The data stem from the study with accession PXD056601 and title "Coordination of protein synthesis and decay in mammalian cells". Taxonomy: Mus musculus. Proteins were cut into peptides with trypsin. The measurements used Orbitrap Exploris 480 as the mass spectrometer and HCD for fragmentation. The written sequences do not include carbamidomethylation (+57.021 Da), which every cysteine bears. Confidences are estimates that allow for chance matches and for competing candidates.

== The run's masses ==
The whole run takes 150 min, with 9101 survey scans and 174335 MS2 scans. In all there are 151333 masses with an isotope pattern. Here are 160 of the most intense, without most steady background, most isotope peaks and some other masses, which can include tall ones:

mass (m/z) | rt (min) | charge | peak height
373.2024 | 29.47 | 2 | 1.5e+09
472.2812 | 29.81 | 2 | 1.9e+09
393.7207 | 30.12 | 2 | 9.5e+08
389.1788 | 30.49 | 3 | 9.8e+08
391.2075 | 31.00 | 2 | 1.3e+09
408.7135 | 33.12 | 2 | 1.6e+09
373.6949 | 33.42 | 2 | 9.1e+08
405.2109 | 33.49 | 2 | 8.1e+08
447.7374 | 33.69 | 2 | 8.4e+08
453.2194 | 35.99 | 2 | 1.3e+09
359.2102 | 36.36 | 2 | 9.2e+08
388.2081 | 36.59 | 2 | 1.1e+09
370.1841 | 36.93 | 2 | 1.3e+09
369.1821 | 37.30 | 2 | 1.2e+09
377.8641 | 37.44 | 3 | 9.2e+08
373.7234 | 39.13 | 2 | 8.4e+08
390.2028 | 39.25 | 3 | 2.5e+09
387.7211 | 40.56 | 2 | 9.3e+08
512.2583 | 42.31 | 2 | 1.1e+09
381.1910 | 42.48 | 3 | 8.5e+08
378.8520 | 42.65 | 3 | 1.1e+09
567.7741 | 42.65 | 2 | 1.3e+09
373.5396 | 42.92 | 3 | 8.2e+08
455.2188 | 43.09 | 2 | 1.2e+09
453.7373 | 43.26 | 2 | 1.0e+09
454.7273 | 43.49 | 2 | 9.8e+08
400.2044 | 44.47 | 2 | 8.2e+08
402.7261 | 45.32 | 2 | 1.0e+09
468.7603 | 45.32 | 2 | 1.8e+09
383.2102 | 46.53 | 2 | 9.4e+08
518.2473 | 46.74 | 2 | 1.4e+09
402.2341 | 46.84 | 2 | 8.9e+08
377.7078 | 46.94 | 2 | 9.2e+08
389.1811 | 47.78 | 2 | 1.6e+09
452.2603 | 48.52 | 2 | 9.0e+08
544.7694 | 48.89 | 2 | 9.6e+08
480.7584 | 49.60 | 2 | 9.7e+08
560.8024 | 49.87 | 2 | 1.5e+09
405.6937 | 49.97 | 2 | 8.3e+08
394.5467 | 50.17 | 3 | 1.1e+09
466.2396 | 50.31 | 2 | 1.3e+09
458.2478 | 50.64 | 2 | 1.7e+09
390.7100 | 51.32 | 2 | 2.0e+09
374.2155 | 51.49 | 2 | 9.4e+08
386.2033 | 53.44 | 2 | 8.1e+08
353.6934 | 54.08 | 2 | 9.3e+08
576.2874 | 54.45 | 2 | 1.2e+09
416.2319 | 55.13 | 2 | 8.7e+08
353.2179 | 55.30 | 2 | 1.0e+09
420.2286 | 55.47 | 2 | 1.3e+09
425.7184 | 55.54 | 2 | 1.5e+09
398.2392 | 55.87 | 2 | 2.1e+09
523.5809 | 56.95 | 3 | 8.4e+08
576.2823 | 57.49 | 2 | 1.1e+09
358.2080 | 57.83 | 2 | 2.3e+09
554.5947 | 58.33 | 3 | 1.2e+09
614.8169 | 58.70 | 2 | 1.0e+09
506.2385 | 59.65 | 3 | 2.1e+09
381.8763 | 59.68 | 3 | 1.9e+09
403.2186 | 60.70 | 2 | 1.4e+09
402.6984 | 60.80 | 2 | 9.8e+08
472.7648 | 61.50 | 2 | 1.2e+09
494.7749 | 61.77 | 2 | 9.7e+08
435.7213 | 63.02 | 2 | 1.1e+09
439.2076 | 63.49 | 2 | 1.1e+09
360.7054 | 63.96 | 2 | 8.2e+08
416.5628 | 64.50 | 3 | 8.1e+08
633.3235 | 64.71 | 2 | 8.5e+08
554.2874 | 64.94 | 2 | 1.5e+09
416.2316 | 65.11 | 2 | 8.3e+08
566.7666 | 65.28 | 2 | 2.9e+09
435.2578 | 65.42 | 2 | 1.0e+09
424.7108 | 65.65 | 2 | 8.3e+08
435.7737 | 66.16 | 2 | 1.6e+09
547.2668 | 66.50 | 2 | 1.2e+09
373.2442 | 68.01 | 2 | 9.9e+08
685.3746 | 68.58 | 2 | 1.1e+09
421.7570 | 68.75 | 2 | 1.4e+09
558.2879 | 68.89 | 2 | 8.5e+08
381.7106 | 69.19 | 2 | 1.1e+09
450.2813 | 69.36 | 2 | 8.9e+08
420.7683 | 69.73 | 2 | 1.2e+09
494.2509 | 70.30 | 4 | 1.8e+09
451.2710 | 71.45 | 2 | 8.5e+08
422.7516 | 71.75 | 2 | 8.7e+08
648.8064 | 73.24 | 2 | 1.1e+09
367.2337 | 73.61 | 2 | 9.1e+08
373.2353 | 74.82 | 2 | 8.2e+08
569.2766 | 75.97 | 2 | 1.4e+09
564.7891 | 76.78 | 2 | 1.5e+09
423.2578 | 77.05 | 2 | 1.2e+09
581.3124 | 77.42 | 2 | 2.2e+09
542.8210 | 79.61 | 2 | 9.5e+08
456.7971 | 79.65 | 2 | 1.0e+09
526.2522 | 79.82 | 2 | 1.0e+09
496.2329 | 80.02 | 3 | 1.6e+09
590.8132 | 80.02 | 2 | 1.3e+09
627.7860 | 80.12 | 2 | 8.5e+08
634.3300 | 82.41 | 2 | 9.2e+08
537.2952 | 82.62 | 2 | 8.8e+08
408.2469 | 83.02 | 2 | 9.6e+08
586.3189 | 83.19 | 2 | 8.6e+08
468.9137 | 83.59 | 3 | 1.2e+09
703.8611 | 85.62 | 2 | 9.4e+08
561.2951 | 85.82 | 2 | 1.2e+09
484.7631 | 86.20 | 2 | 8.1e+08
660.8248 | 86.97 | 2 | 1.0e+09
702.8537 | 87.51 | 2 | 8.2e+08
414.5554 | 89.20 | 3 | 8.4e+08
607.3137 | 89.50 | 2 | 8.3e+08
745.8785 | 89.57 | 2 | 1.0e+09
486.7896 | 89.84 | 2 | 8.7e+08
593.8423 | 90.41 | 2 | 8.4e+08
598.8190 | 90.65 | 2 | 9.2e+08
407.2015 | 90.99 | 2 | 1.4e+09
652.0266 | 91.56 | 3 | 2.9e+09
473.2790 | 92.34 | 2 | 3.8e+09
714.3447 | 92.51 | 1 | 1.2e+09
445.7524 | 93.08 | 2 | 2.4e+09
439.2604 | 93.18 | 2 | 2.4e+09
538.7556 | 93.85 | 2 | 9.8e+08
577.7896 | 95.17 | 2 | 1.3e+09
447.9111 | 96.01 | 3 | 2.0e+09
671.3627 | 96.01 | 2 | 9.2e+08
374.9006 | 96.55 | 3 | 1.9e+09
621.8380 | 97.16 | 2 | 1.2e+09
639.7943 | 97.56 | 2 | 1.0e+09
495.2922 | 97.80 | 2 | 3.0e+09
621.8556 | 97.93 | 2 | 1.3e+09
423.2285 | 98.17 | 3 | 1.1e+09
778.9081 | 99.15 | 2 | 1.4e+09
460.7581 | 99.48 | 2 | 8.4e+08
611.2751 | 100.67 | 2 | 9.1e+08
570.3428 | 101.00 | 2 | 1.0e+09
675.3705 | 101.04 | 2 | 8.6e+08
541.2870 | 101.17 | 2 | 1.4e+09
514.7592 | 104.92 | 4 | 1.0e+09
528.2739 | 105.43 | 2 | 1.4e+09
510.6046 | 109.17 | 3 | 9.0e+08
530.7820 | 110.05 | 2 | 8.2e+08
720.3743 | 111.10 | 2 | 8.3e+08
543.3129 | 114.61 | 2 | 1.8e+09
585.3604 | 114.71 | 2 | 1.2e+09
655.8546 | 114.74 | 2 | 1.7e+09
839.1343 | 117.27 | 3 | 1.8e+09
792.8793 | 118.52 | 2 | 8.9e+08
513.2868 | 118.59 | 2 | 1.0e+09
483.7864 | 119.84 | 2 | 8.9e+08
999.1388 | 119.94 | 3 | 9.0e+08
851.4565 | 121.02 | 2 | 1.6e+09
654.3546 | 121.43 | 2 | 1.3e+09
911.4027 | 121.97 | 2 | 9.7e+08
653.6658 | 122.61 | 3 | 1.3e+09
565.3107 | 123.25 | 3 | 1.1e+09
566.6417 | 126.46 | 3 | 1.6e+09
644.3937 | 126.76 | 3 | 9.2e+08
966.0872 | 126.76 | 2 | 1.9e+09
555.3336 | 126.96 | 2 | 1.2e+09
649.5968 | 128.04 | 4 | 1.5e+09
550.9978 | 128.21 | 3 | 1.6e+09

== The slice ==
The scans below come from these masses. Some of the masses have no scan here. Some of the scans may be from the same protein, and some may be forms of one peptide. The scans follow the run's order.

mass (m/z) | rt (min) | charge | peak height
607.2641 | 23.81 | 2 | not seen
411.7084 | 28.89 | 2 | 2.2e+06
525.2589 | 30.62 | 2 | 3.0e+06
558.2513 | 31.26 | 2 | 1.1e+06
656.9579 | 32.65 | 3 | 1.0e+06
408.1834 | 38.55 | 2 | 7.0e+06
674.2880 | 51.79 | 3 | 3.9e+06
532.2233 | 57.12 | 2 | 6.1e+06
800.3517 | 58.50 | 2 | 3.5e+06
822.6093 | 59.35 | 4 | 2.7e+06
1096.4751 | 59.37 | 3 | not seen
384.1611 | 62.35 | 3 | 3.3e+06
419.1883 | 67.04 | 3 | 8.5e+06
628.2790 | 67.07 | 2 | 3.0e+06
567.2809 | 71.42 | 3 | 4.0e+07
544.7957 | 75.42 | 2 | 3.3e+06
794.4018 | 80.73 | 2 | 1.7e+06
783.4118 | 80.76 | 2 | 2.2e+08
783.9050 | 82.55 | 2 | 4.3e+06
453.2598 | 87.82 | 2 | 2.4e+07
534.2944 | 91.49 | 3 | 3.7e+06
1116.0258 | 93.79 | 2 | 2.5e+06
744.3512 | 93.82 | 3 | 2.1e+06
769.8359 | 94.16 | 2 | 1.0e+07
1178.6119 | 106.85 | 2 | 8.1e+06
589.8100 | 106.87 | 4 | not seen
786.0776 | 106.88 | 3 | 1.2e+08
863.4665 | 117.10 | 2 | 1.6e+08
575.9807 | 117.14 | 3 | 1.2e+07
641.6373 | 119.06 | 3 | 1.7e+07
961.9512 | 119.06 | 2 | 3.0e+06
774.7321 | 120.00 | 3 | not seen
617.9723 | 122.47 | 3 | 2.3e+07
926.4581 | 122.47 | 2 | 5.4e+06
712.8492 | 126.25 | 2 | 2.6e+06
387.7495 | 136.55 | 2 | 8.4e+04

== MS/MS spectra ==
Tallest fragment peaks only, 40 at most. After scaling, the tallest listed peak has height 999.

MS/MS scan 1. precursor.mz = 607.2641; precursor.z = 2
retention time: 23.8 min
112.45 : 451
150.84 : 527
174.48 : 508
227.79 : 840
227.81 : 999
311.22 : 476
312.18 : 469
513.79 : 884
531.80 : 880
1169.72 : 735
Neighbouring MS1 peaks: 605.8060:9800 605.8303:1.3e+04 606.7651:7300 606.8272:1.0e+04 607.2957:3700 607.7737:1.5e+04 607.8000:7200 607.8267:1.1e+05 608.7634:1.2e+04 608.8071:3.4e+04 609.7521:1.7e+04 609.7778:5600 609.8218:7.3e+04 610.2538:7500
First choice: no confident match

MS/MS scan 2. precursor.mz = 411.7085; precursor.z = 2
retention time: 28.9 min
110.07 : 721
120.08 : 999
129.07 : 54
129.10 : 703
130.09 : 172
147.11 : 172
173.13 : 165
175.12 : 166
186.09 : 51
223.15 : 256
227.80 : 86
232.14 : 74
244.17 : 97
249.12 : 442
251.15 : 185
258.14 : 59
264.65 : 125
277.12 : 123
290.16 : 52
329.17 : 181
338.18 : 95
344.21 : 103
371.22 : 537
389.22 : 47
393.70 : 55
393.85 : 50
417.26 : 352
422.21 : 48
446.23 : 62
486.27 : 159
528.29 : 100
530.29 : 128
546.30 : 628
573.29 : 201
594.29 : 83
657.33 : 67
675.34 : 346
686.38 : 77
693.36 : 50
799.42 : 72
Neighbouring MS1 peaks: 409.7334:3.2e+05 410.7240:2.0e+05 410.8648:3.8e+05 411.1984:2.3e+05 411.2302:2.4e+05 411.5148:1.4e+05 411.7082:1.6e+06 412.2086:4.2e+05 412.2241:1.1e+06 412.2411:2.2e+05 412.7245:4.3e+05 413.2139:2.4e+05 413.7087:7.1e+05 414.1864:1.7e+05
First choice: FEEGKGR 99%
Identified fragments:
120.08  immonium F
546.30  y_5
249.12  a_2
417.26  y_4
675.34  y_6
329.17  y_6-H2O++
175.12  y_1
264.65  y_5-H2O++
277.12  b_2
528.29  y_5-H2O
232.14  y_2
657.33  y_6-H2O
Another precursor seems to contribute: HLSPGGQK (2+), giving y_1 147.11, b_2 251.15, b_3 338.18, y_4 389.22, y_5 486.27, y_7 686.38

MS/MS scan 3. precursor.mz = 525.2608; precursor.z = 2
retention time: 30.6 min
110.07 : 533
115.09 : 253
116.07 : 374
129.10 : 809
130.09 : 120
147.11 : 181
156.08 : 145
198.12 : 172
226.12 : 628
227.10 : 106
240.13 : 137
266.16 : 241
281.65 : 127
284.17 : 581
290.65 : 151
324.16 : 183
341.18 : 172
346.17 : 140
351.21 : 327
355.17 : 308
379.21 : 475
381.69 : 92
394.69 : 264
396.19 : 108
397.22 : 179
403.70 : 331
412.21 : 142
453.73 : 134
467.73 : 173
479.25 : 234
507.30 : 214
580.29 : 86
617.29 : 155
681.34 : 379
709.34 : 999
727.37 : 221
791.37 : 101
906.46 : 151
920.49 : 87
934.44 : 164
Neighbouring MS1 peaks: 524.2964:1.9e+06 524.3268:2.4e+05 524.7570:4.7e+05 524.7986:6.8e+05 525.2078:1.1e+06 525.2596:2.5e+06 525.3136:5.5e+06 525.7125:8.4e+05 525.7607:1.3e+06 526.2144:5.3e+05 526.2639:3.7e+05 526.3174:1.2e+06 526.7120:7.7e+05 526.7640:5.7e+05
First choice: RQGHTEPQP 99%
Identified fragments:
709.34  b_6
226.12  y_2-H2O
110.07  immonium H
681.34  a_6
116.07  y_1
403.70  b_7++
355.17  b_6++
394.69  b_7-H2O++
479.25  b_4
324.16  y_3-NH3
467.73  b_8++
341.18  y_3
934.44  b_8
290.65  b_5++
906.46  a_8
346.17  b_6-H2O++
281.65  b_5-H2O++
580.29  b_5

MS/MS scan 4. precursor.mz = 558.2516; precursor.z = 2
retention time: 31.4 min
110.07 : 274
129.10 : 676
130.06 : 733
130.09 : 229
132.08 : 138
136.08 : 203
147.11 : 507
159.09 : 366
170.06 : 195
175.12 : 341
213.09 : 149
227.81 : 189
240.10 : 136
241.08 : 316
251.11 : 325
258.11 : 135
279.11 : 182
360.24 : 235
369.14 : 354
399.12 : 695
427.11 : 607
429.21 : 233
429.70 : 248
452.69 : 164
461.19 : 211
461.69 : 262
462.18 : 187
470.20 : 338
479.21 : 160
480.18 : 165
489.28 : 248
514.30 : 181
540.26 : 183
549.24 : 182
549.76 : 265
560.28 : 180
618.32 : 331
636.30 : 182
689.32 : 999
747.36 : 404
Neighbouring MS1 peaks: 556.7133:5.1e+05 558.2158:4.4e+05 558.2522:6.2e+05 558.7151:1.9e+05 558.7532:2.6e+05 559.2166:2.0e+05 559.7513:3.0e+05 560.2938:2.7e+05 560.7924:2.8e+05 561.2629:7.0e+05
First choice: [Gln->pyro-Glu]-QEQEEEGRK 99%
Identified fragments:
129.10  y_1-H2O
147.11  y_1
747.36  y_6
369.14  b_3
618.32  y_5
241.08  b_2
429.70  y_7-NH3++
489.28  y_4
360.24  y_3
429.21  y_7-H2O++
130.09  y_1-NH3
549.24  p-H2O++
213.09  a_2

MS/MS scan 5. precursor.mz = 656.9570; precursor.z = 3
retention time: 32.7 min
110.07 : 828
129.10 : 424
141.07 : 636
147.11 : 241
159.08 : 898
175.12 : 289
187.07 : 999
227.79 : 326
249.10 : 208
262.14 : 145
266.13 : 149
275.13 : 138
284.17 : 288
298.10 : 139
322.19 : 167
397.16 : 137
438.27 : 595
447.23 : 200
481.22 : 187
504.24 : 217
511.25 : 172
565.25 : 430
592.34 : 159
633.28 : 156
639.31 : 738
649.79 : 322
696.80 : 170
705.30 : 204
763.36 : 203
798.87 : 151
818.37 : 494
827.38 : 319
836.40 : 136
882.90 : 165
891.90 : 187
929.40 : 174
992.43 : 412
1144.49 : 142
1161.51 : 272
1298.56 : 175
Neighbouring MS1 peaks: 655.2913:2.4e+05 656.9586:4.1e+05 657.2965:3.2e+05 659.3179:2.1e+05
First choice: GEEGAVQHSQQGQENQDK 99%
Identified fragments:
187.07  b_2
159.08  a_2
110.07  immonium H
818.37  y_7
129.10  y_1-H2O
649.79  y_11++
827.38  y_15++
1161.51  y_10
147.11  y_1
504.24  y_4
705.30  y_12-NH3++
763.36  y_13++
891.90  y_16++
481.22  internal QHSQ
1298.56  y_11
929.40  y_8-NH3
882.90  y_16-H2O++
633.28  y_5
798.87  y_14++
266.13  internal QH
262.14  y_2
1144.49  y_10-NH3
298.10  b_3-H2O

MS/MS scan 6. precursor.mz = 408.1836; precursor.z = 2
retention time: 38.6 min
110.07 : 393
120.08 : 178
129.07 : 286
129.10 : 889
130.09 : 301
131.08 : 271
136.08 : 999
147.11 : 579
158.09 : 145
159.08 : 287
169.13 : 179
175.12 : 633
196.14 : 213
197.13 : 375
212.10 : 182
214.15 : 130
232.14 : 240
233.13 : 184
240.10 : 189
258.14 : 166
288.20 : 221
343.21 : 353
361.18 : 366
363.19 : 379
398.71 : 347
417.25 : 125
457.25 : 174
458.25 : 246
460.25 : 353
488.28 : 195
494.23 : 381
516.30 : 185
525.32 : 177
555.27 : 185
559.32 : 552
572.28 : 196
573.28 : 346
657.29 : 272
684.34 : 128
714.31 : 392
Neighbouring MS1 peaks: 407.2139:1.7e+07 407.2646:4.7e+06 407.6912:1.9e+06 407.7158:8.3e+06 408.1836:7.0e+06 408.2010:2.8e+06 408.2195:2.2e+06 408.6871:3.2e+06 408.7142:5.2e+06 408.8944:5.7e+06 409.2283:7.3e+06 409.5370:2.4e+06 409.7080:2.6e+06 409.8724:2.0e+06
First choice: TGYMSEK 99%
Identified fragments:
136.08  immonium Y
129.10  y_1-H2O
147.11  y_1
714.31  y_6
494.23  y_4
363.19  y_3
130.09  y_1-NH3
159.08  b_2
657.29  y_5
131.08  a_2
258.14  y_2-H2O

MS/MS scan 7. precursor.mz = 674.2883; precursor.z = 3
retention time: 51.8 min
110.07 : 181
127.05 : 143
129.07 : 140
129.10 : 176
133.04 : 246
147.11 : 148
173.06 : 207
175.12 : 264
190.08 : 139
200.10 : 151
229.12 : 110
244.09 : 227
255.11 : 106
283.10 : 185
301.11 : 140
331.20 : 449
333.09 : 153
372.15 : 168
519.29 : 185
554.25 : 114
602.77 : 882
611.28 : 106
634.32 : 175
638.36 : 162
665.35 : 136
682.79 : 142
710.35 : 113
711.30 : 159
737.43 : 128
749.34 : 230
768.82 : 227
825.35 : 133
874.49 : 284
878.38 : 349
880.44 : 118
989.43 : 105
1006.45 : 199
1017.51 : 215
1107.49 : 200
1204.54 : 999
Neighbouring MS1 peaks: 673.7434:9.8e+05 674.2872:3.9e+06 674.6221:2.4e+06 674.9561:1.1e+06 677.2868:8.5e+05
First choice: GDAGALDGCPTQEDDTKDR 99%
Identified fragments:
1204.54  y_10
602.77  y_10++
878.38  y_7
175.12  y_1
133.04  immonium C(cam)
749.34  y_6
768.82  y_13++
244.09  b_3
173.06  b_2
1107.49  y_9
1006.45  y_8
519.29  y_4
283.10  b_4-H2O
634.32  y_5
372.15  b_5
711.30  y_12++
333.09  internal DGC
200.10  internal AGA
682.79  y_11++
129.07  internal AG
301.11  b_4
825.35  y_14++
554.25  y_9++
229.12  internal LD

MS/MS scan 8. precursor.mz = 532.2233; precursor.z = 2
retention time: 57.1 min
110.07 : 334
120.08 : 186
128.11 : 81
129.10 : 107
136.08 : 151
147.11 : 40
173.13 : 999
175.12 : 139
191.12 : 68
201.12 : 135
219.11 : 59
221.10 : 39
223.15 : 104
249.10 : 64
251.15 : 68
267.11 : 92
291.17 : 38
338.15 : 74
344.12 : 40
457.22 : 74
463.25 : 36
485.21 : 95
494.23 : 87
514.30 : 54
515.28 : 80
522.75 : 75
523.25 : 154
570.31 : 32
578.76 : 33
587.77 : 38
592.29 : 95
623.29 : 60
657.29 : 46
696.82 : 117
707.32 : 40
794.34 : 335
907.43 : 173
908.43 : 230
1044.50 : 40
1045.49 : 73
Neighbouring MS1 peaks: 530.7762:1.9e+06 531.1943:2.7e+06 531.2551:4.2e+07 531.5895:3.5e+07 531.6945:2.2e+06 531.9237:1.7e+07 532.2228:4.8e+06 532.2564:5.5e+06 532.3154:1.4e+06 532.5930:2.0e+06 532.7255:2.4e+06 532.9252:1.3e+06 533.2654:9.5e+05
First choice: ENYYSMEK 90%
Identified fragments:
136.08  immonium Y
129.10  y_1-H2O
494.23  y_4
657.29  y_5
147.11  y_1
Another precursor seems to contribute: TVFAEHISDECKR (3+), giving y_1 175.12, b_2 201.12, y_3 463.25, y_4 592.29, y_5 707.32, y_6 794.34, y_7 907.43

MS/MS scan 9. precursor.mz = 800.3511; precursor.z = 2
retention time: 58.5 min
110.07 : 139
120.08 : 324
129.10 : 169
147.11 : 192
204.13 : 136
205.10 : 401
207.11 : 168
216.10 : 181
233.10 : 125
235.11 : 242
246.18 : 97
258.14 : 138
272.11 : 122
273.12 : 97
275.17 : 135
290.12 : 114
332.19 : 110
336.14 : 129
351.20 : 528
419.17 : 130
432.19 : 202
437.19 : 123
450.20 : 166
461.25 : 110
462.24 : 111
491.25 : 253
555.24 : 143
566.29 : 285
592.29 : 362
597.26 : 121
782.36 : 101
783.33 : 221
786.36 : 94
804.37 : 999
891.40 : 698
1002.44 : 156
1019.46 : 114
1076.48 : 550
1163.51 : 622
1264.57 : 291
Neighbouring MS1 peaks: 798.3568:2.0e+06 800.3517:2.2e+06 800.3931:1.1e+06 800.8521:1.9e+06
First choice: FGMTSGQSPDTSEQK 99%
Identified fragments:
804.37  y_7
891.40  y_8
1163.51  y_11
1076.48  y_10
205.10  b_2
592.29  y_5
120.08  immonium F
1264.57  y_12
491.25  y_4
147.11  y_1
216.10  internal QS
129.10  y_1-H2O
1002.44  y_9-NH3
258.14  y_2-NH3
275.17  y_2
419.17  b_4-H2O
336.14  b_3
233.10  internal MT
437.19  b_4
272.11  internal GMT-H2O
290.12  internal GMT
1019.46  y_9
273.12  internal SGQ
786.36  y_7-H2O

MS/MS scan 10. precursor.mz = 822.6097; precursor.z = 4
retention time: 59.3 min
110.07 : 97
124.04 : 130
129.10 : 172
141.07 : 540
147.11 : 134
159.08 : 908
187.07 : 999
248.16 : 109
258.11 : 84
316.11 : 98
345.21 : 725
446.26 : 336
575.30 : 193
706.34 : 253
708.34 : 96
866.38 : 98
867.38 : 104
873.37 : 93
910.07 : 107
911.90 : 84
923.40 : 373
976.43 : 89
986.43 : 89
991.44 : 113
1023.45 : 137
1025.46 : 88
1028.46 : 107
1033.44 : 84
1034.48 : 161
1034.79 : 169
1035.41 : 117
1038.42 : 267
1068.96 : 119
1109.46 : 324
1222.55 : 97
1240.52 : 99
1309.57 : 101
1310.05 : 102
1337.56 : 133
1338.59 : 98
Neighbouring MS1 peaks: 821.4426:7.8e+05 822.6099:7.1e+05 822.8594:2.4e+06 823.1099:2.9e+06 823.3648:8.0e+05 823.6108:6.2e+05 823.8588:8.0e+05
First choice: GEEGAVQHSQQGQENQDKDIADGCMETPTK 99%
Identified fragments:
187.07  b_2
159.08  a_2
345.21  y_3
923.40  y_8
446.26  y_4
1109.46  y_10
1038.42  y_9
706.34  y_6
575.30  y_5
129.10  y_1-H2O
1023.45  b_10
147.11  y_1
1337.56  y_12
1068.96  y_19++
991.44  y_27+++
248.16  y_2
867.38  y_7 iso1
1240.52  y_22++
866.38  y_7
316.11  b_3
1222.55  y_11
110.07  immonium H
976.43  y_17++
1033.44  b_19++
258.11  internal QE

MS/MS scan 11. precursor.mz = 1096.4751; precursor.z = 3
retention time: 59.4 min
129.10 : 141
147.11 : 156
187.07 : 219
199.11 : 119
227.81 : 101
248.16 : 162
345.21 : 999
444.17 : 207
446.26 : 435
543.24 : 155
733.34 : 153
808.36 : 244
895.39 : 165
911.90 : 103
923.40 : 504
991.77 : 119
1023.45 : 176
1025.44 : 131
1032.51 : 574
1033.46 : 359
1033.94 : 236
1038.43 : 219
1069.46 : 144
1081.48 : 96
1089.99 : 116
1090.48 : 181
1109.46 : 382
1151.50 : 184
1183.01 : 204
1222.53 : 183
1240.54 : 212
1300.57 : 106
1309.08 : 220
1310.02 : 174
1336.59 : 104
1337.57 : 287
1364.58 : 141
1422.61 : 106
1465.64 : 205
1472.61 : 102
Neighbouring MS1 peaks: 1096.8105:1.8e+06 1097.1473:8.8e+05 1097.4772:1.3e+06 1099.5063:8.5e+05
Same neutral mass as scan 10, in a different charge state and at about the same time. Shared peaks include that scan's y_3, y_4, y_8, y_9, y_10, y_11, y_12 and y_22++.
First choice: GEEGAVQHSQQGQENQDKDIADGCMETPTK 99%
Identified fragments:
345.21  y_3
923.40  y_8
446.26  y_4
1109.46  y_10
1033.46  b_19++
1337.57  y_12
808.36  b_8
1309.08  y_23++
187.07  b_2
1038.43  y_9
1240.54  y_22++
444.17  b_5
1465.64  b_14
1183.01  b_22++
1151.50  b_11
1222.53  y_11
1090.48  p-H2O+++
1023.45  b_10
895.39  b_9
248.16  y_2
147.11  y_1
543.24  b_6
733.34  y_13++
129.10  y_1-H2O
1364.58  y_24-NH3++
199.11  internal TP
1089.99  b_20++
1300.57  y_23-NH3++
1422.61  y_25++
1336.59  b_13
911.90  b_17++
1081.48  b_20-NH3++

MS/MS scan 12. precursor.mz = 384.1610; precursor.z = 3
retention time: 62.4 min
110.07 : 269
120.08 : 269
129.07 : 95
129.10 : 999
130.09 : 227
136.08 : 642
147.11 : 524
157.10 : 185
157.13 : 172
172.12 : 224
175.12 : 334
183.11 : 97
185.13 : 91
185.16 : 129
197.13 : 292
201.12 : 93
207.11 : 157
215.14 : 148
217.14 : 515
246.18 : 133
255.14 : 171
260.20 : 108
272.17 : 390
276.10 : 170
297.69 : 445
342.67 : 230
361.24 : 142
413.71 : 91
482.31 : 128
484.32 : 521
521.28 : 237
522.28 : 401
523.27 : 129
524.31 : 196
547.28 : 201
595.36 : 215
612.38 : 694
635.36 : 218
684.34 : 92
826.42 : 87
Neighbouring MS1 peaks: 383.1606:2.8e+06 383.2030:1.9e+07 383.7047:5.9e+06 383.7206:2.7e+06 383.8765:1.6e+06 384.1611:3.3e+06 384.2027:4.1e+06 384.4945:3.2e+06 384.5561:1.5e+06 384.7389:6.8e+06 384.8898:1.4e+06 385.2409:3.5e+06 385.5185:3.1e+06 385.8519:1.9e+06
First choice: no peptide assigned

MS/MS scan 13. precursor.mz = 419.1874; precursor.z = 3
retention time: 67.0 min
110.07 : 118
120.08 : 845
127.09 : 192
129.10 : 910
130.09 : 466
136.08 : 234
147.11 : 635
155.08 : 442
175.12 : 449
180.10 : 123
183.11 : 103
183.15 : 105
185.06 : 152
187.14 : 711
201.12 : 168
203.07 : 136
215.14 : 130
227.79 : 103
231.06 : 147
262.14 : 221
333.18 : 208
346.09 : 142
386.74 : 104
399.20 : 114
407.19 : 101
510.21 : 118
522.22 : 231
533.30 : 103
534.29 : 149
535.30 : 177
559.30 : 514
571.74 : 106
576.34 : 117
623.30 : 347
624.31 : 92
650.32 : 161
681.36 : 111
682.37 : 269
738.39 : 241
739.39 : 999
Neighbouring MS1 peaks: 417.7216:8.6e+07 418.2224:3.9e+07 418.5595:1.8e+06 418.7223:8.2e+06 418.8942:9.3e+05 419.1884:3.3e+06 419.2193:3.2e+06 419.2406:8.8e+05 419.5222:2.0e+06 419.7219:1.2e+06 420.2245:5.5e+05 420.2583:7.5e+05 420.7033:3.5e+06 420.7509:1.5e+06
First choice: LDDDFKDMEK 99%
Identified fragments:
129.10  y_1-H2O
120.08  immonium F
147.11  y_1
130.09  y_1-NH3
522.22  y_4
201.12  a_2
650.32  y_5
346.09  internal DDD
399.20  y_6++
571.74  y_9++
407.19  y_3

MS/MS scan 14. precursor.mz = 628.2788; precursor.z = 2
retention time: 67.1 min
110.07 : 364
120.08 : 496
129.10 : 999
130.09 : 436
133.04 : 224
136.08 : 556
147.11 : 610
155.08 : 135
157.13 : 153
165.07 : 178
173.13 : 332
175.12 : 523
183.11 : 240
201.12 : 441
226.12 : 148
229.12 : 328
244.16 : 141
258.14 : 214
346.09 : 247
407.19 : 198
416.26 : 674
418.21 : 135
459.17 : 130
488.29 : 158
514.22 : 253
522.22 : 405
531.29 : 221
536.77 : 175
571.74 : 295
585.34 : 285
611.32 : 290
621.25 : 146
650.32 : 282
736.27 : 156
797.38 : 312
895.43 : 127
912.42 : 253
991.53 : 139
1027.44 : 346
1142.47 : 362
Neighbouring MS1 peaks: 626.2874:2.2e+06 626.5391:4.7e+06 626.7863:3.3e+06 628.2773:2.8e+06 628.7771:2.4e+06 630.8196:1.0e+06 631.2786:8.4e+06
Same neutral mass as scan 13, in a different charge state and at about the same time. Shared peaks include scan 13's y_1, y_3, y_4, y_5 and y_9++.
First choice: LDDDFKDMEK 99%
Identified fragments:
129.10  y_1-H2O
147.11  y_1
120.08  immonium F
201.12  a_2
130.09  y_1-NH3
522.22  y_4
1142.47  y_9
1027.44  y_8
229.12  b_2
797.38  y_6
571.74  y_9++
650.32  y_5
514.22  y_8++
912.42  y_7
346.09  internal DDD
258.14  y_2-H2O
407.19  y_3
459.17  b_4

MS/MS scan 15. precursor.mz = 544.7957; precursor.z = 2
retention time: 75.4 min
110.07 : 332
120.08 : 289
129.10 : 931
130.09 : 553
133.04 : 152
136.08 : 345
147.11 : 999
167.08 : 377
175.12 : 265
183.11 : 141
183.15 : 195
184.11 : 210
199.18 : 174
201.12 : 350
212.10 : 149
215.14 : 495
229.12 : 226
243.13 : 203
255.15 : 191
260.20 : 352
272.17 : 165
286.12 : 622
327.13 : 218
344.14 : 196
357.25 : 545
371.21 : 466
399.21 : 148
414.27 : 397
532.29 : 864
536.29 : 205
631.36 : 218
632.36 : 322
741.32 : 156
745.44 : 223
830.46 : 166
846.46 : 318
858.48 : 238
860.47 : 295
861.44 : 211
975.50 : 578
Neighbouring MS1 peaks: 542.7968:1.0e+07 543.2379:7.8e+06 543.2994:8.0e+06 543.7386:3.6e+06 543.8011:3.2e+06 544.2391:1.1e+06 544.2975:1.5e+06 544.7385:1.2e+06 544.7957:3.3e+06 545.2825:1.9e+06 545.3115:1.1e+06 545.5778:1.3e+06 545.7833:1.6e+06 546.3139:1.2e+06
First choice: LEGELTLADK 90%
Identified fragments:
147.11  y_1
129.10  y_1-H2O
975.50  y_9
130.09  y_1-NH3
215.14  a_2
846.46  y_8
536.29  p-NH3++
243.13  b_2

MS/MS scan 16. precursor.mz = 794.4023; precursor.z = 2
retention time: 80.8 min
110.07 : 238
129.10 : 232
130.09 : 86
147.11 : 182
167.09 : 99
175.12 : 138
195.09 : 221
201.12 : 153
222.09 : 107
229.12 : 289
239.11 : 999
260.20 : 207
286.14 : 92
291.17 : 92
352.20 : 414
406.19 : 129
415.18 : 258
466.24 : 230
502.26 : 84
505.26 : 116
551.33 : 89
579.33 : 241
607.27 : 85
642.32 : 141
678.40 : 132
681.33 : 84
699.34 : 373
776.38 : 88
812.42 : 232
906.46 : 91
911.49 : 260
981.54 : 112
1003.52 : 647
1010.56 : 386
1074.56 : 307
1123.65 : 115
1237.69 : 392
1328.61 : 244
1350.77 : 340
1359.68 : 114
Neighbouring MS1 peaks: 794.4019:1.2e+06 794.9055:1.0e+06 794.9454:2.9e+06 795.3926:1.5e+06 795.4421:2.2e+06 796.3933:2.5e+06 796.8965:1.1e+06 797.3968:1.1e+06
First choice: VEADVAPPQVQGDLK, carrying a sodium ion in place of a proton (+21.982 Da) at an undetermined site 90%
Identified fragments:
1003.52  y_9
1074.56  y_10
229.12  b_2
415.18  b_4
1328.61  b_13
129.10  y_1-H2O
260.20  y_2
147.11  y_1
201.12  a_2
1359.68  y_13
286.14  internal ADV
906.46  y_8
130.09  y_1-NH3
502.26  y_9++

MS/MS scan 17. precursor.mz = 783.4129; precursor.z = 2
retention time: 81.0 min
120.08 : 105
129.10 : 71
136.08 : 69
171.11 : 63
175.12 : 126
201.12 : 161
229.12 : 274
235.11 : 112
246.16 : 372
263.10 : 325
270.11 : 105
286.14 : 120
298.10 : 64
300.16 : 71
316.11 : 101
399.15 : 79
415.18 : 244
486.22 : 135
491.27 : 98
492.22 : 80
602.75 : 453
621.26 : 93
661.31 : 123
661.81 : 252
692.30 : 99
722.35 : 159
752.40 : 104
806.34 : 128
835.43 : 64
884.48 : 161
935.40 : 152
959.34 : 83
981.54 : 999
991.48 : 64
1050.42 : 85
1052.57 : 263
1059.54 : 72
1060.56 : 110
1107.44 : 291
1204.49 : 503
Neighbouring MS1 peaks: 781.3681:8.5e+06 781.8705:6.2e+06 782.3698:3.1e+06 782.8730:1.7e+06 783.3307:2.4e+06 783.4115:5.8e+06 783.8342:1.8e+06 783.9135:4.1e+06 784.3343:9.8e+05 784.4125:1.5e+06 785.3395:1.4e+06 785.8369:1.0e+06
Against scan 16, the neutral mass is about 21.98 Da lighter. Shared peaks include scan 16's b_2 and b_4. Shifted by that mass, divided by the ion's charge: scan 16's y_8 to 884.48, y_9 to 981.54, y_9++ to 491.27, y_10 to 1052.57.
First choice: VEADVAPPQVQGDLK 90%
Identified fragments:
981.54  y_9
229.12  b_2
1052.57  y_10
415.18  b_4
201.12  a_2
884.48  y_8
286.14  internal ADV
316.11  internal EAD
491.27  y_9++
129.10  y_1-H2O
300.16  b_3
298.10  internal EAD-H2O
Another precursor seems to contribute: FDVPGDENAEMDAR (2+), giving y_1 175.12, y_2 246.16, b_2 263.10, y_4 492.22, y_6 692.30, y_7 806.34, y_9 1050.42, y_10 1107.44, y_11 1204.49

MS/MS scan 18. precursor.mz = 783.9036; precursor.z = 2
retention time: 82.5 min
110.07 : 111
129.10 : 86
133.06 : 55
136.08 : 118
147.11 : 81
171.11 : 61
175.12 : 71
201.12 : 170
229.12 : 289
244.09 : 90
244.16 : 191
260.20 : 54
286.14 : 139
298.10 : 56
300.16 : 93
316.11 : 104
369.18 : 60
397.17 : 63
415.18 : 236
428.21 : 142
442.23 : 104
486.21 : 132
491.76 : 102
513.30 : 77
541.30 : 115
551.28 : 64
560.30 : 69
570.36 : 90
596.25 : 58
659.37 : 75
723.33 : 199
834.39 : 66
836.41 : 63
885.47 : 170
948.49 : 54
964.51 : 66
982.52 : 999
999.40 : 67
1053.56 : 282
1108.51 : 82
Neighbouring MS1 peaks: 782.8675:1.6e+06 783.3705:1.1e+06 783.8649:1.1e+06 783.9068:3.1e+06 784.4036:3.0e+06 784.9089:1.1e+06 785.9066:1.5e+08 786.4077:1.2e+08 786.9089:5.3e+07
Compared with scan 17, the neutral mass is about 0.98 Da heavier. Shared peaks include that scan's b_2, b_3 and b_4. Shifted by that mass, divided by the ion's charge: that scan's y_8 to 885.47, y_9 to 982.52, y_9++ to 491.76, y_10 to 1053.56.
First choice: VEADVAPPQ[Deamidated]VQGDLK 95%
Identified fragments:
982.52  y_9
229.12  b_2
1053.56  y_10
415.18  b_4
201.12  a_2
885.47  y_8
286.14  internal ADV
316.11  internal EAD
491.76  y_9++
300.16  b_3
129.10  y_1-H2O
147.11  y_1
659.37  y_6
560.30  y_5
964.51  y_9-H2O
551.28  internal PPQ[Deamidated]VQ
171.11  internal VA
298.10  internal EAD-H2O
260.20  y_2

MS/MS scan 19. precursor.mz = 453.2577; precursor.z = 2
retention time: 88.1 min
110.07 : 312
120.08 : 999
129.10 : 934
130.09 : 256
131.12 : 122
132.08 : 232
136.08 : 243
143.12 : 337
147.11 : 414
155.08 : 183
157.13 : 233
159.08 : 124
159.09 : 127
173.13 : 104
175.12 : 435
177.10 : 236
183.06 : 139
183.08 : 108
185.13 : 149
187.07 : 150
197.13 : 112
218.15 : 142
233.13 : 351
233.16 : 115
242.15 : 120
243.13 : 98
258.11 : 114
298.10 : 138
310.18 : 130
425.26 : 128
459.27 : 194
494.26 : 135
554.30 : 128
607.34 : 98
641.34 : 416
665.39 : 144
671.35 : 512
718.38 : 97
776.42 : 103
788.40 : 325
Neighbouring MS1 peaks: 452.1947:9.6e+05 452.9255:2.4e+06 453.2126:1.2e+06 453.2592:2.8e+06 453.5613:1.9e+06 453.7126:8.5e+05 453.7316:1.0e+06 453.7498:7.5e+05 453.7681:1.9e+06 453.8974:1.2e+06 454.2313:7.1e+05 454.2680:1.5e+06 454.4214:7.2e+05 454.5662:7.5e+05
First choice: GLQLFEAK 99%
Identified fragments:
120.08  immonium F
129.10  y_1-H2O
671.35  b_6-NH3
147.11  y_1
143.12  a_2
130.09  y_1-NH3
218.15  y_2
494.26  y_4
607.34  y_5
718.38  y_6-NH3

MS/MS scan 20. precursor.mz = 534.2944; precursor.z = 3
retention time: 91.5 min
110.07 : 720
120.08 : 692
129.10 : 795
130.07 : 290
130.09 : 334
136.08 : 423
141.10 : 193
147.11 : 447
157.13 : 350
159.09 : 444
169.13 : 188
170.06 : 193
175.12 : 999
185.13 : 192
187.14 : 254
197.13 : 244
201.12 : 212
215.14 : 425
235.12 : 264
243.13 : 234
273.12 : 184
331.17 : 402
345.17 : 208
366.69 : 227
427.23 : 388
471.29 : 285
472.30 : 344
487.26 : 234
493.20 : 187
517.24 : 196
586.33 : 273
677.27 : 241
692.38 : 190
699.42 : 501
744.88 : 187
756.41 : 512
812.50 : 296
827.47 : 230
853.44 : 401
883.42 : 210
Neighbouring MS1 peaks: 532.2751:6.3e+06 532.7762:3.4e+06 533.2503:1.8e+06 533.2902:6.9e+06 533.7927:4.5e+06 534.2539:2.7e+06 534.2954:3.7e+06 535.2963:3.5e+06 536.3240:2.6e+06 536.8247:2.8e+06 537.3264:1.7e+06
First choice: LEGELTLADKDVVAK 90%
Identified fragments:
129.10  y_1-H2O
756.41  b_7
147.11  y_1
215.14  a_2
130.09  y_1-NH3
243.13  b_2
201.12  y_2-NH3
692.38  b_13++

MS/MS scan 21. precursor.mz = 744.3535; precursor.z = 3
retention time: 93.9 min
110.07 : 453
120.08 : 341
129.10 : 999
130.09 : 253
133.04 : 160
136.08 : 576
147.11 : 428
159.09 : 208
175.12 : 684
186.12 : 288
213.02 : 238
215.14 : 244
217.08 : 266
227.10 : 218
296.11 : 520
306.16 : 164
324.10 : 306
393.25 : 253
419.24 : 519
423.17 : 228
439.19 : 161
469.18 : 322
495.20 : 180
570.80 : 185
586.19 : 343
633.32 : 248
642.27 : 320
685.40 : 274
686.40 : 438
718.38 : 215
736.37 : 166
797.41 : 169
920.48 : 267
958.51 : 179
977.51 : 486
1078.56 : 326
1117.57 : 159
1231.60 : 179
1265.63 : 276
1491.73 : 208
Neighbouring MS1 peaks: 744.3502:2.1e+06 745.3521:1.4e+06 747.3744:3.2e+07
First choice: TDVESGASGYSVTGGGDQGIFVK 90%
Identified fragments:
129.10  y_1-H2O
136.08  immonium Y
977.51  y_10
147.11  y_1
120.08  immonium F
1078.56  y_11
642.27  b_7-H2O
920.48  y_9
217.08  b_2
393.25  y_3
130.09  y_1-NH3

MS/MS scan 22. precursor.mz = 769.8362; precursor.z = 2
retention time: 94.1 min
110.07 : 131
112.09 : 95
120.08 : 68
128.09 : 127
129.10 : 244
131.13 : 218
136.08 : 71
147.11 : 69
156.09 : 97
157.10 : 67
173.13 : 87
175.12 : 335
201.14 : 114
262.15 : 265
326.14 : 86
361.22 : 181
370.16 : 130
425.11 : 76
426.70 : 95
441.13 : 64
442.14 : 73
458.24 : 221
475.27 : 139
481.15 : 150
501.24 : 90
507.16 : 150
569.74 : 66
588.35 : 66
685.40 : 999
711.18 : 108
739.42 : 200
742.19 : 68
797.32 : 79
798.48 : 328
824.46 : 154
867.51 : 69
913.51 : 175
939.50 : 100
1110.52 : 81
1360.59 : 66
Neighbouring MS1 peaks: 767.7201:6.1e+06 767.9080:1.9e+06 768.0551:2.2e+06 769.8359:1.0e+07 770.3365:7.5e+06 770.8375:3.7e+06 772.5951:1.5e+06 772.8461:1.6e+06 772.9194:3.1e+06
First choice: no peptide assigned

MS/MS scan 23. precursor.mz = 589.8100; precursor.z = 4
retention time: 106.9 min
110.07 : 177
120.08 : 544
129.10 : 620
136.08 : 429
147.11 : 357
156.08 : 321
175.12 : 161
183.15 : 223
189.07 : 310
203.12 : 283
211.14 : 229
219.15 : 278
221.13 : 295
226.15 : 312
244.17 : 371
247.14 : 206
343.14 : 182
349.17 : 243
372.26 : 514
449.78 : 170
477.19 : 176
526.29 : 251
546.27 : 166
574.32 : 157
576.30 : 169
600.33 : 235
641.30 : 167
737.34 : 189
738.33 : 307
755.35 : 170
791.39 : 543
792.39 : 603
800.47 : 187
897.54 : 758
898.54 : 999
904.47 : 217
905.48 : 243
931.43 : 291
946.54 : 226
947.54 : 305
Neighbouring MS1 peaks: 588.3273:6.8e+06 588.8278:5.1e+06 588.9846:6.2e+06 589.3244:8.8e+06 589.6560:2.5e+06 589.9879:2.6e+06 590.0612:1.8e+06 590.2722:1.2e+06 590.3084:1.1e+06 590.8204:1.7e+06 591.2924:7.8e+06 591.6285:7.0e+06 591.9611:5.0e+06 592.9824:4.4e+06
First choice: MPSFGVSAPGKPSLEASLEVGAPK 60%
Identified fragments:
129.10  y_1-H2O
120.08  immonium F
244.17  y_2
147.11  y_1
226.15  y_2-H2O
931.43  b_10
600.33  y_6
Another precursor seems to contribute: VFLTTAEVISQQVSDK (3+), giving b_2 247.14, y_3 349.17, y_5 576.30, y_7 791.39, y_8 904.47

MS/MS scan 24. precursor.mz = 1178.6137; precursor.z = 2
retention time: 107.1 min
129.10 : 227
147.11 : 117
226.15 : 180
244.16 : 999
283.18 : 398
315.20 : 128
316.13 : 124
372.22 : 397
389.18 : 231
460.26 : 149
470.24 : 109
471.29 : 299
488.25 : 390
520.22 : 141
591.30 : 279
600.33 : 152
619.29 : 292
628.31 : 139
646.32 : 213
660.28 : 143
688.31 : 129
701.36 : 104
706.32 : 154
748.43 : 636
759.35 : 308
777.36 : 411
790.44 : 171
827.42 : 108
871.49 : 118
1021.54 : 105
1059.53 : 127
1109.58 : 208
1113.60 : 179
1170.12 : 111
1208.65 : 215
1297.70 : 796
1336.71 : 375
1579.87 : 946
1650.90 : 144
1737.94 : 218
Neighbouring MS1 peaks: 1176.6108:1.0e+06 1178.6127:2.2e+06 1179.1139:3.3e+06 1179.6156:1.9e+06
First choice: MPSFGVSAPGKPSLEASLEVGAPK 99%
Identified fragments:
244.16  y_2
1579.87  y_16
1297.70  y_13
777.36  b_8
283.18  internal PGK
372.22  y_4
488.25  internal PSFGV
759.35  b_8-H2O
471.29  y_5
619.29  b_6
591.30  a_6
389.18  internal PSFG
129.10  y_1-H2O
1737.94  y_18
226.15  y_2-H2O
790.44  y_16++
706.32  b_7
600.33  y_6
1650.90  y_17
520.22  b_5
688.31  b_7-H2O
315.20  y_3
1059.53  b_11
316.13  b_3
871.49  y_9
147.11  y_1

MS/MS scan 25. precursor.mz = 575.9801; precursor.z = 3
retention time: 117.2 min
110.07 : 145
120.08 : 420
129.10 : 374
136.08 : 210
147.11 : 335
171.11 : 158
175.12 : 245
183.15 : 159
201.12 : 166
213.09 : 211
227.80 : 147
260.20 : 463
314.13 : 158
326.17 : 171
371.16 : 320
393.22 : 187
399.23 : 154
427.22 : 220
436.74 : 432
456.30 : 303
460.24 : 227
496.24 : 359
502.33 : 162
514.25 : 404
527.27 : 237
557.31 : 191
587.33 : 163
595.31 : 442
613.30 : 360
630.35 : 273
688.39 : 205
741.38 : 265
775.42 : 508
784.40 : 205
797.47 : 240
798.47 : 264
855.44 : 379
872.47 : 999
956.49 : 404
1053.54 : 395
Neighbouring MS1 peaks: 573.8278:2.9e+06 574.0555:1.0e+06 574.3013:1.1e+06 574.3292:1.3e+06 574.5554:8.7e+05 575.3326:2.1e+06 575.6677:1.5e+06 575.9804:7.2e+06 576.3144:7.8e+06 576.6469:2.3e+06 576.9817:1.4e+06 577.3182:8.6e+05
First choice: TPDLSVQLPSADLELK 99%
Identified fragments:
872.47  y_8
775.42  y_7
260.20  y_2
595.31  b_6-H2O
436.74  y_8++
514.25  b_5
855.44  y_8-NH3
129.10  y_1-H2O
496.24  b_5-H2O
147.11  y_1
371.16  internal PSAD
741.38  b_7
427.22  b_4
213.09  internal PD
688.39  y_6
557.31  y_10++
326.17  internal PDL
201.12  internal LS
502.33  y_4
314.13  b_3
171.11  a_2

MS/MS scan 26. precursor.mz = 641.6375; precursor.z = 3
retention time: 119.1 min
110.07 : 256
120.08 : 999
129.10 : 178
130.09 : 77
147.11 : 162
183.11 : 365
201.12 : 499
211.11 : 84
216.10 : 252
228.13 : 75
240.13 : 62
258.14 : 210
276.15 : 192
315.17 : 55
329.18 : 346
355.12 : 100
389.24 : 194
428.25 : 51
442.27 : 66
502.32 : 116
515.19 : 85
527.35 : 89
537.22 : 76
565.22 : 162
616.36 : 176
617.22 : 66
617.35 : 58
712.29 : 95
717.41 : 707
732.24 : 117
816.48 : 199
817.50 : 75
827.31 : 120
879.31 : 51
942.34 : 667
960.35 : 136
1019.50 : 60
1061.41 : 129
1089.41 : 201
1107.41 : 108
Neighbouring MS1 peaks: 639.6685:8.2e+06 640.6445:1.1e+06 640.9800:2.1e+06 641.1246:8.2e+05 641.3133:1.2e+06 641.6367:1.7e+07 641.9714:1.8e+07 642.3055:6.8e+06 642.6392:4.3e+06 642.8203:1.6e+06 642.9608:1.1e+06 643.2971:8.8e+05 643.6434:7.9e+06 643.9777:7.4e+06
First choice: EVGCHFDDFVTNLIEK 99%
Identified fragments:
120.08  immonium F
717.41  y_6
942.34  b_8-H2O
201.12  a_2
329.18  internal TNL
110.07  immonium H
216.10  internal TN
258.14  a_3
1089.41  b_9-H2O
816.48  y_7
389.24  y_3
276.15  y_2
129.10  y_1-H2O
616.36  y_5
147.11  y_1
565.22  b_5-H2O
960.35  b_8
827.31  b_7-H2O
502.32  y_4
1107.41  b_9
355.12  internal GCH
712.29  b_6-H2O
515.19  internal HFDD
211.11  b_2-H2O
130.09  y_1-NH3
228.13  internal NL
442.27  internal TNLI
315.17  internal VTN
428.25  internal VTNL

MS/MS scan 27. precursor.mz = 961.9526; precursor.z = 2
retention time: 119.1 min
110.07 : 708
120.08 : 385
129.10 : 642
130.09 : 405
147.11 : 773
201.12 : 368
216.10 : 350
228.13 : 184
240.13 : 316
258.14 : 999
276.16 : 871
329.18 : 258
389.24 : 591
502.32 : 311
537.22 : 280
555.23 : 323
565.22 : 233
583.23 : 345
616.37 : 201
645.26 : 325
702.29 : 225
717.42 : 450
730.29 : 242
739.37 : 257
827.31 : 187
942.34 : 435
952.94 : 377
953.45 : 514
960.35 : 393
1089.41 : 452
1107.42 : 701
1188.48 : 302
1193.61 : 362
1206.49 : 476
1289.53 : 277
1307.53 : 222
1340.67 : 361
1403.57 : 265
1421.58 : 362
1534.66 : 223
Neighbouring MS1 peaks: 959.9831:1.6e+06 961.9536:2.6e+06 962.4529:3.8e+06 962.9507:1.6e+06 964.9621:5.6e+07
Same neutral mass as scan 26, in a different charge state and at about the same time. Shared peaks include scan 26's b_8, b_9, y_1, y_2, y_3, y_4, y_5 and y_6.
First choice: EVGCHFDDFVTNLIEK 99%
Identified fragments:
258.14  a_3
276.16  y_2
147.11  y_1
110.07  immonium H
1107.42  b_9
129.10  y_1-H2O
389.24  y_3
953.45  p-H2O++ iso1
1206.49  b_10
1089.41  b_9-H2O
717.42  y_6
942.34  b_8-H2O
130.09  y_1-NH3
960.35  b_8
120.08  immonium F
952.94  p-H2O++
201.12  a_2
1193.61  y_10
1421.58  b_12
1340.67  y_11
216.10  internal TN
583.23  b_5
645.26  b_11-H2O++
555.23  a_5
502.32  y_4
1188.48  b_10-H2O
1289.53  b_11-H2O
1403.57  b_12-H2O
329.18  internal TNL
739.37  y_12++
730.29  b_6
565.22  b_5-H2O
1534.66  b_13
1307.53  b_11
616.37  y_5
827.31  b_7-H2O
228.13  internal NL

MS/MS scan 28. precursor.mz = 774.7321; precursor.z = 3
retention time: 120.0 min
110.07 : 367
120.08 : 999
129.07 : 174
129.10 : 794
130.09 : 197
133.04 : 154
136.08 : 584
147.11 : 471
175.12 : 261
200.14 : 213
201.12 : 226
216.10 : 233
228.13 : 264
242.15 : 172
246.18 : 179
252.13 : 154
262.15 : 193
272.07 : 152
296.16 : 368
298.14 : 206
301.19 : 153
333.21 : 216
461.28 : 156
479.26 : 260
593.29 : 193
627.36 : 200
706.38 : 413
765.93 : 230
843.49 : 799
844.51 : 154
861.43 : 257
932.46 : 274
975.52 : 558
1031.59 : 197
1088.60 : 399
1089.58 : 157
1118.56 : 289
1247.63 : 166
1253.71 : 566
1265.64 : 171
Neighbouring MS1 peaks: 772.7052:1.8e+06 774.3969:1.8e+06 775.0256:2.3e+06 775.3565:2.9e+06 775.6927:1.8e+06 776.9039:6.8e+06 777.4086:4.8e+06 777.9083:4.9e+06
First choice: LSGLSAFDIAEELVRTM[Oxidation]DLPK selected as M+1 20%; else LSGLSAFDIAEELVRTMDLP[Oxidation]K selected as M+1 5%
Identified fragments, taking the likeliest candidate:
120.08  immonium F
129.10  y_1-H2O
975.52  b_10
147.11  y_1
1088.60  y_9
932.46  y_16++
479.26  y_8-H2O++
201.12  b_2
130.09  y_1-NH3

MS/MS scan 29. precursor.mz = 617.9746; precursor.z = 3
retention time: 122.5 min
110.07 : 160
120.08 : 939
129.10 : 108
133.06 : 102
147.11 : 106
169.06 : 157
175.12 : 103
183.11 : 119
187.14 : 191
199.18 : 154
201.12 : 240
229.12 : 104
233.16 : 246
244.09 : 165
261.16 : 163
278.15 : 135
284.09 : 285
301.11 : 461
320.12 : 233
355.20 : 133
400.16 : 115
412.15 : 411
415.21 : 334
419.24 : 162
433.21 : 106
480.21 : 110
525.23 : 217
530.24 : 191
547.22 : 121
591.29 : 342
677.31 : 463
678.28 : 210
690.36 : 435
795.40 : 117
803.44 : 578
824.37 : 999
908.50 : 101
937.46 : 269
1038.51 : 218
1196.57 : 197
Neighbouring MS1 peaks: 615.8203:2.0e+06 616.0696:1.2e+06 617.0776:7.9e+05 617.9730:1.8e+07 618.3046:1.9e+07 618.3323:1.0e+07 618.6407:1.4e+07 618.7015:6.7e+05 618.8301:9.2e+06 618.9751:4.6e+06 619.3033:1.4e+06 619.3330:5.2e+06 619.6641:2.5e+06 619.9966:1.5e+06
First choice: EGDQLLSATIFFDHMK 90%
Identified fragments:
824.37  y_6
120.08  immonium F
677.31  y_5
301.11  internal GDQ
412.15  b_4-H2O
415.21  y_3
284.09  b_3-H2O
937.46  y_7
233.16  internal IF-CO
201.12  internal LS
1038.51  y_8
525.23  b_5-H2O
1196.57  y_10
530.24  y_4
244.09  internal DQ
261.16  internal IF
110.07  immonium H
169.06  b_2-H2O
278.15  y_2
547.22  internal FFDH
183.11  internal LS-H2O
400.16  internal FDH
129.10  y_1-H2O
147.11  y_1
Another precursor seems to contribute: GDFILVGDLMR (2+), giving y_1 175.12, b_3 320.12, y_3 419.24, b_4 433.21, y_5 591.29, y_6 690.36, y_7 803.44

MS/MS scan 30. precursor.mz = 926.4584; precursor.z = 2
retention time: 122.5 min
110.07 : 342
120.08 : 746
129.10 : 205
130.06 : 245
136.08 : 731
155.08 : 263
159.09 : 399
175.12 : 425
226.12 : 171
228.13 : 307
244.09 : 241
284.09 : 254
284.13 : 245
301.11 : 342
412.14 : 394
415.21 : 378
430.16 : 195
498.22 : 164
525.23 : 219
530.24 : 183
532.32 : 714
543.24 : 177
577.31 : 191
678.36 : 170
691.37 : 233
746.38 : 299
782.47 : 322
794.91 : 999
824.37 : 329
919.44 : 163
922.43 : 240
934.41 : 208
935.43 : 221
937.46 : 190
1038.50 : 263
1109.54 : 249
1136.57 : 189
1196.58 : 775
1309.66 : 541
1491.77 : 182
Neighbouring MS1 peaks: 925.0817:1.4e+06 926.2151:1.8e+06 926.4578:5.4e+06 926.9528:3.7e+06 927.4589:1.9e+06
The same neutral mass as scan 29, in a different charge state and at about the same time. Shared peaks include scan 29's y_3, y_4, y_6, y_7, y_8 and y_10.
First choice: EGDQLLSATIFFDHMK 90%
Identified fragments:
1196.58  y_10
120.08  immonium F
1309.66  y_11
412.14  b_4-H2O
415.21  y_3
110.07  immonium H
301.11  internal GDQ
824.37  y_6
1038.50  y_8
284.09  b_3-H2O
1109.54  y_9
244.09  internal DQ
525.23  b_5-H2O
129.10  y_1-H2O
430.16  b_4
937.46  y_7
530.24  y_4
543.24  b_5
919.44  y_7-H2O

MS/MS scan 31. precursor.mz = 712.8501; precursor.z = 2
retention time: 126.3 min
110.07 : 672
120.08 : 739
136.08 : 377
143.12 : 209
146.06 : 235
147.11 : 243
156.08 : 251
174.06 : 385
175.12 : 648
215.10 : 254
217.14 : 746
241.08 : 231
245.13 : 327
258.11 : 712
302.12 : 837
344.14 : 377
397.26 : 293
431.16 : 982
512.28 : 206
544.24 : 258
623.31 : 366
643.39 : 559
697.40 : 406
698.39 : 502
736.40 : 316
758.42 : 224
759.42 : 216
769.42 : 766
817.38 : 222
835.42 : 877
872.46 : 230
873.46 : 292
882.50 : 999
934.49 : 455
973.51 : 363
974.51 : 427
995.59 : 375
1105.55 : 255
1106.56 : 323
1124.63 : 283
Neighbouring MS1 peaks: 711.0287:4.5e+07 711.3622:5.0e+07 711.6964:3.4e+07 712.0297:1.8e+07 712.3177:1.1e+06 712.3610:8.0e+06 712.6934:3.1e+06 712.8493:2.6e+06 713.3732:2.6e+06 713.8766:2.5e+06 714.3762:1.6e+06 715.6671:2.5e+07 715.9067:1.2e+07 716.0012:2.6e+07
First choice: VDEFVGMLDMIR 90%
Identified fragments:
835.42  y_7
120.08  immonium F
175.12  y_1
934.49  y_8
344.14  b_3
215.10  b_2

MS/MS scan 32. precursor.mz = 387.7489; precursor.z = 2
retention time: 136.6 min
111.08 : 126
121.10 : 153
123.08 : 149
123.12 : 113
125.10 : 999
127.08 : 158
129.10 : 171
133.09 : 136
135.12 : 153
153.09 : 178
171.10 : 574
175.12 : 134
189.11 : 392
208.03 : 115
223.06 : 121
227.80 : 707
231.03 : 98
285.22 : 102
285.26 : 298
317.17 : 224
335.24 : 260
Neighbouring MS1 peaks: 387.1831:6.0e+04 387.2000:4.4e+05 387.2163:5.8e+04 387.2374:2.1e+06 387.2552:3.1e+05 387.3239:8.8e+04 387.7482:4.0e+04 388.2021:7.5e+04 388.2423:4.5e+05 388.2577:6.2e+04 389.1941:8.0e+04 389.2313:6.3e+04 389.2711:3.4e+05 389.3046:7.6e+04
First choice: unknown

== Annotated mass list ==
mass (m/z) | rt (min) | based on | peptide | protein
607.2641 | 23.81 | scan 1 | unknown | -
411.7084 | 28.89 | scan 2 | FEEGKGR | Acot7
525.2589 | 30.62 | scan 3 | RQGHTEPQP | Acot7
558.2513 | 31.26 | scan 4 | [Gln->pyro-Glu]-QEQEEEGRK | Acot7
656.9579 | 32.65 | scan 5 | GEEGAVQHSQQGQENQDK | Ahnak2
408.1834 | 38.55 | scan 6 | TGYMSEK | Ahnak2
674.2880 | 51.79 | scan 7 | GDAGALDGCPTQEDDTKDR | Ahnak2
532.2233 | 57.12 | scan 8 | ENYYSMEK | Ahnak2
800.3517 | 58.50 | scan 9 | FGMTSGQSPDTSEQK | Ahnak2
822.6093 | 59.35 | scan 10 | GEEGAVQHSQQGQENQDKDIADGCMETPTK | Ahnak2
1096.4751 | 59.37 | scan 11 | GEEGAVQHSQQGQENQDKDIADGCMETPTK | Ahnak2
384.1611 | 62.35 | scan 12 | unknown | -
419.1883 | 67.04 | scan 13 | LDDDFKDMEK | Sh3gl1
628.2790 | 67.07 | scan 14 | LDDDFKDMEK | Sh3gl1
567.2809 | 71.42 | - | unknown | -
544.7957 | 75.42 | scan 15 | LEGELTLADK | Ahnak2
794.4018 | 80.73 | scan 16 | VEADVAPPQVQGDLK + a sodium ion in place of a proton (+21.982 Da) (site open) | Ahnak2
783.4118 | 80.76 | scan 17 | VEADVAPPQVQGDLK | Ahnak2
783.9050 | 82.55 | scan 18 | VEADVAPPQ[Deamidated]VQGDLK | Ahnak2
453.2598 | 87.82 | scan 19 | GLQLFEAK | Phlda3
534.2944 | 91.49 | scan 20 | LEGELTLADKDVVAK | Ahnak2
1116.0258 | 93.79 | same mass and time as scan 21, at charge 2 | TDVESGASGYSVTGGGDQGIFVK | Ahnak2
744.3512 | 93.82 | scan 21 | TDVESGASGYSVTGGGDQGIFVK | Ahnak2
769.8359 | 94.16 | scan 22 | unknown | -
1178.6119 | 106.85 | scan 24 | MPSFGVSAPGKPSLEASLEVGAPK | Ahnak2
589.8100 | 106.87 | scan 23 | MPSFGVSAPGKPSLEASLEVGAPK (uncertain) | Ahnak2, if the peptide is right
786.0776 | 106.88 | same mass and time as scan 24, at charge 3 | MPSFGVSAPGKPSLEASLEVGAPK | Ahnak2
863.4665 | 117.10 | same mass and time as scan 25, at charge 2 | TPDLSVQLPSADLELK | Ahnak2
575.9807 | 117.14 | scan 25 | TPDLSVQLPSADLELK | Ahnak2
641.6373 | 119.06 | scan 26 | EVGCHFDDFVTNLIEK | Soat1
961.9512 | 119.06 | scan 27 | EVGCHFDDFVTNLIEK | Soat1
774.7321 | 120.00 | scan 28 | LSGLSAFDIAEELVRTM[Oxidation]DLPK selected as M+1 (only a guess) | Mbd3, if the peptide is right
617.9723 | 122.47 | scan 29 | EGDQLLSATIFFDHMK | Ahnak2
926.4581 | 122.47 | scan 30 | EGDQLLSATIFFDHMK | Ahnak2
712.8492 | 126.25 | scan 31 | VDEFVGMLDMIR | Bloc1s4
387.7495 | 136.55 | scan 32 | unknown | -

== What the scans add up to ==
- Scans 2, 3 and 4: 3 peptides of Cytosolic acyl coenzyme A thioester hydrolase (Acot7, Q91V12). These scans cover residues 185-193, 359-365 and 373-381 of its 381 residues.
- Scans 5, 6, 7, 8, 9, 10, 11, 15, 16, 17, 18, 20, 21, 24, 25, 29 and 30: 13 peptides of AHNAK nucleoprotein 2 (Ahnak2, A0A7N9VR94). These scans cover residues 113-135, 151-166, 195-224, 319-333, 342-360, 375-381, 389-396, 476-490 and 501-555 of its 3501 residues. Scan 23 may belong here too.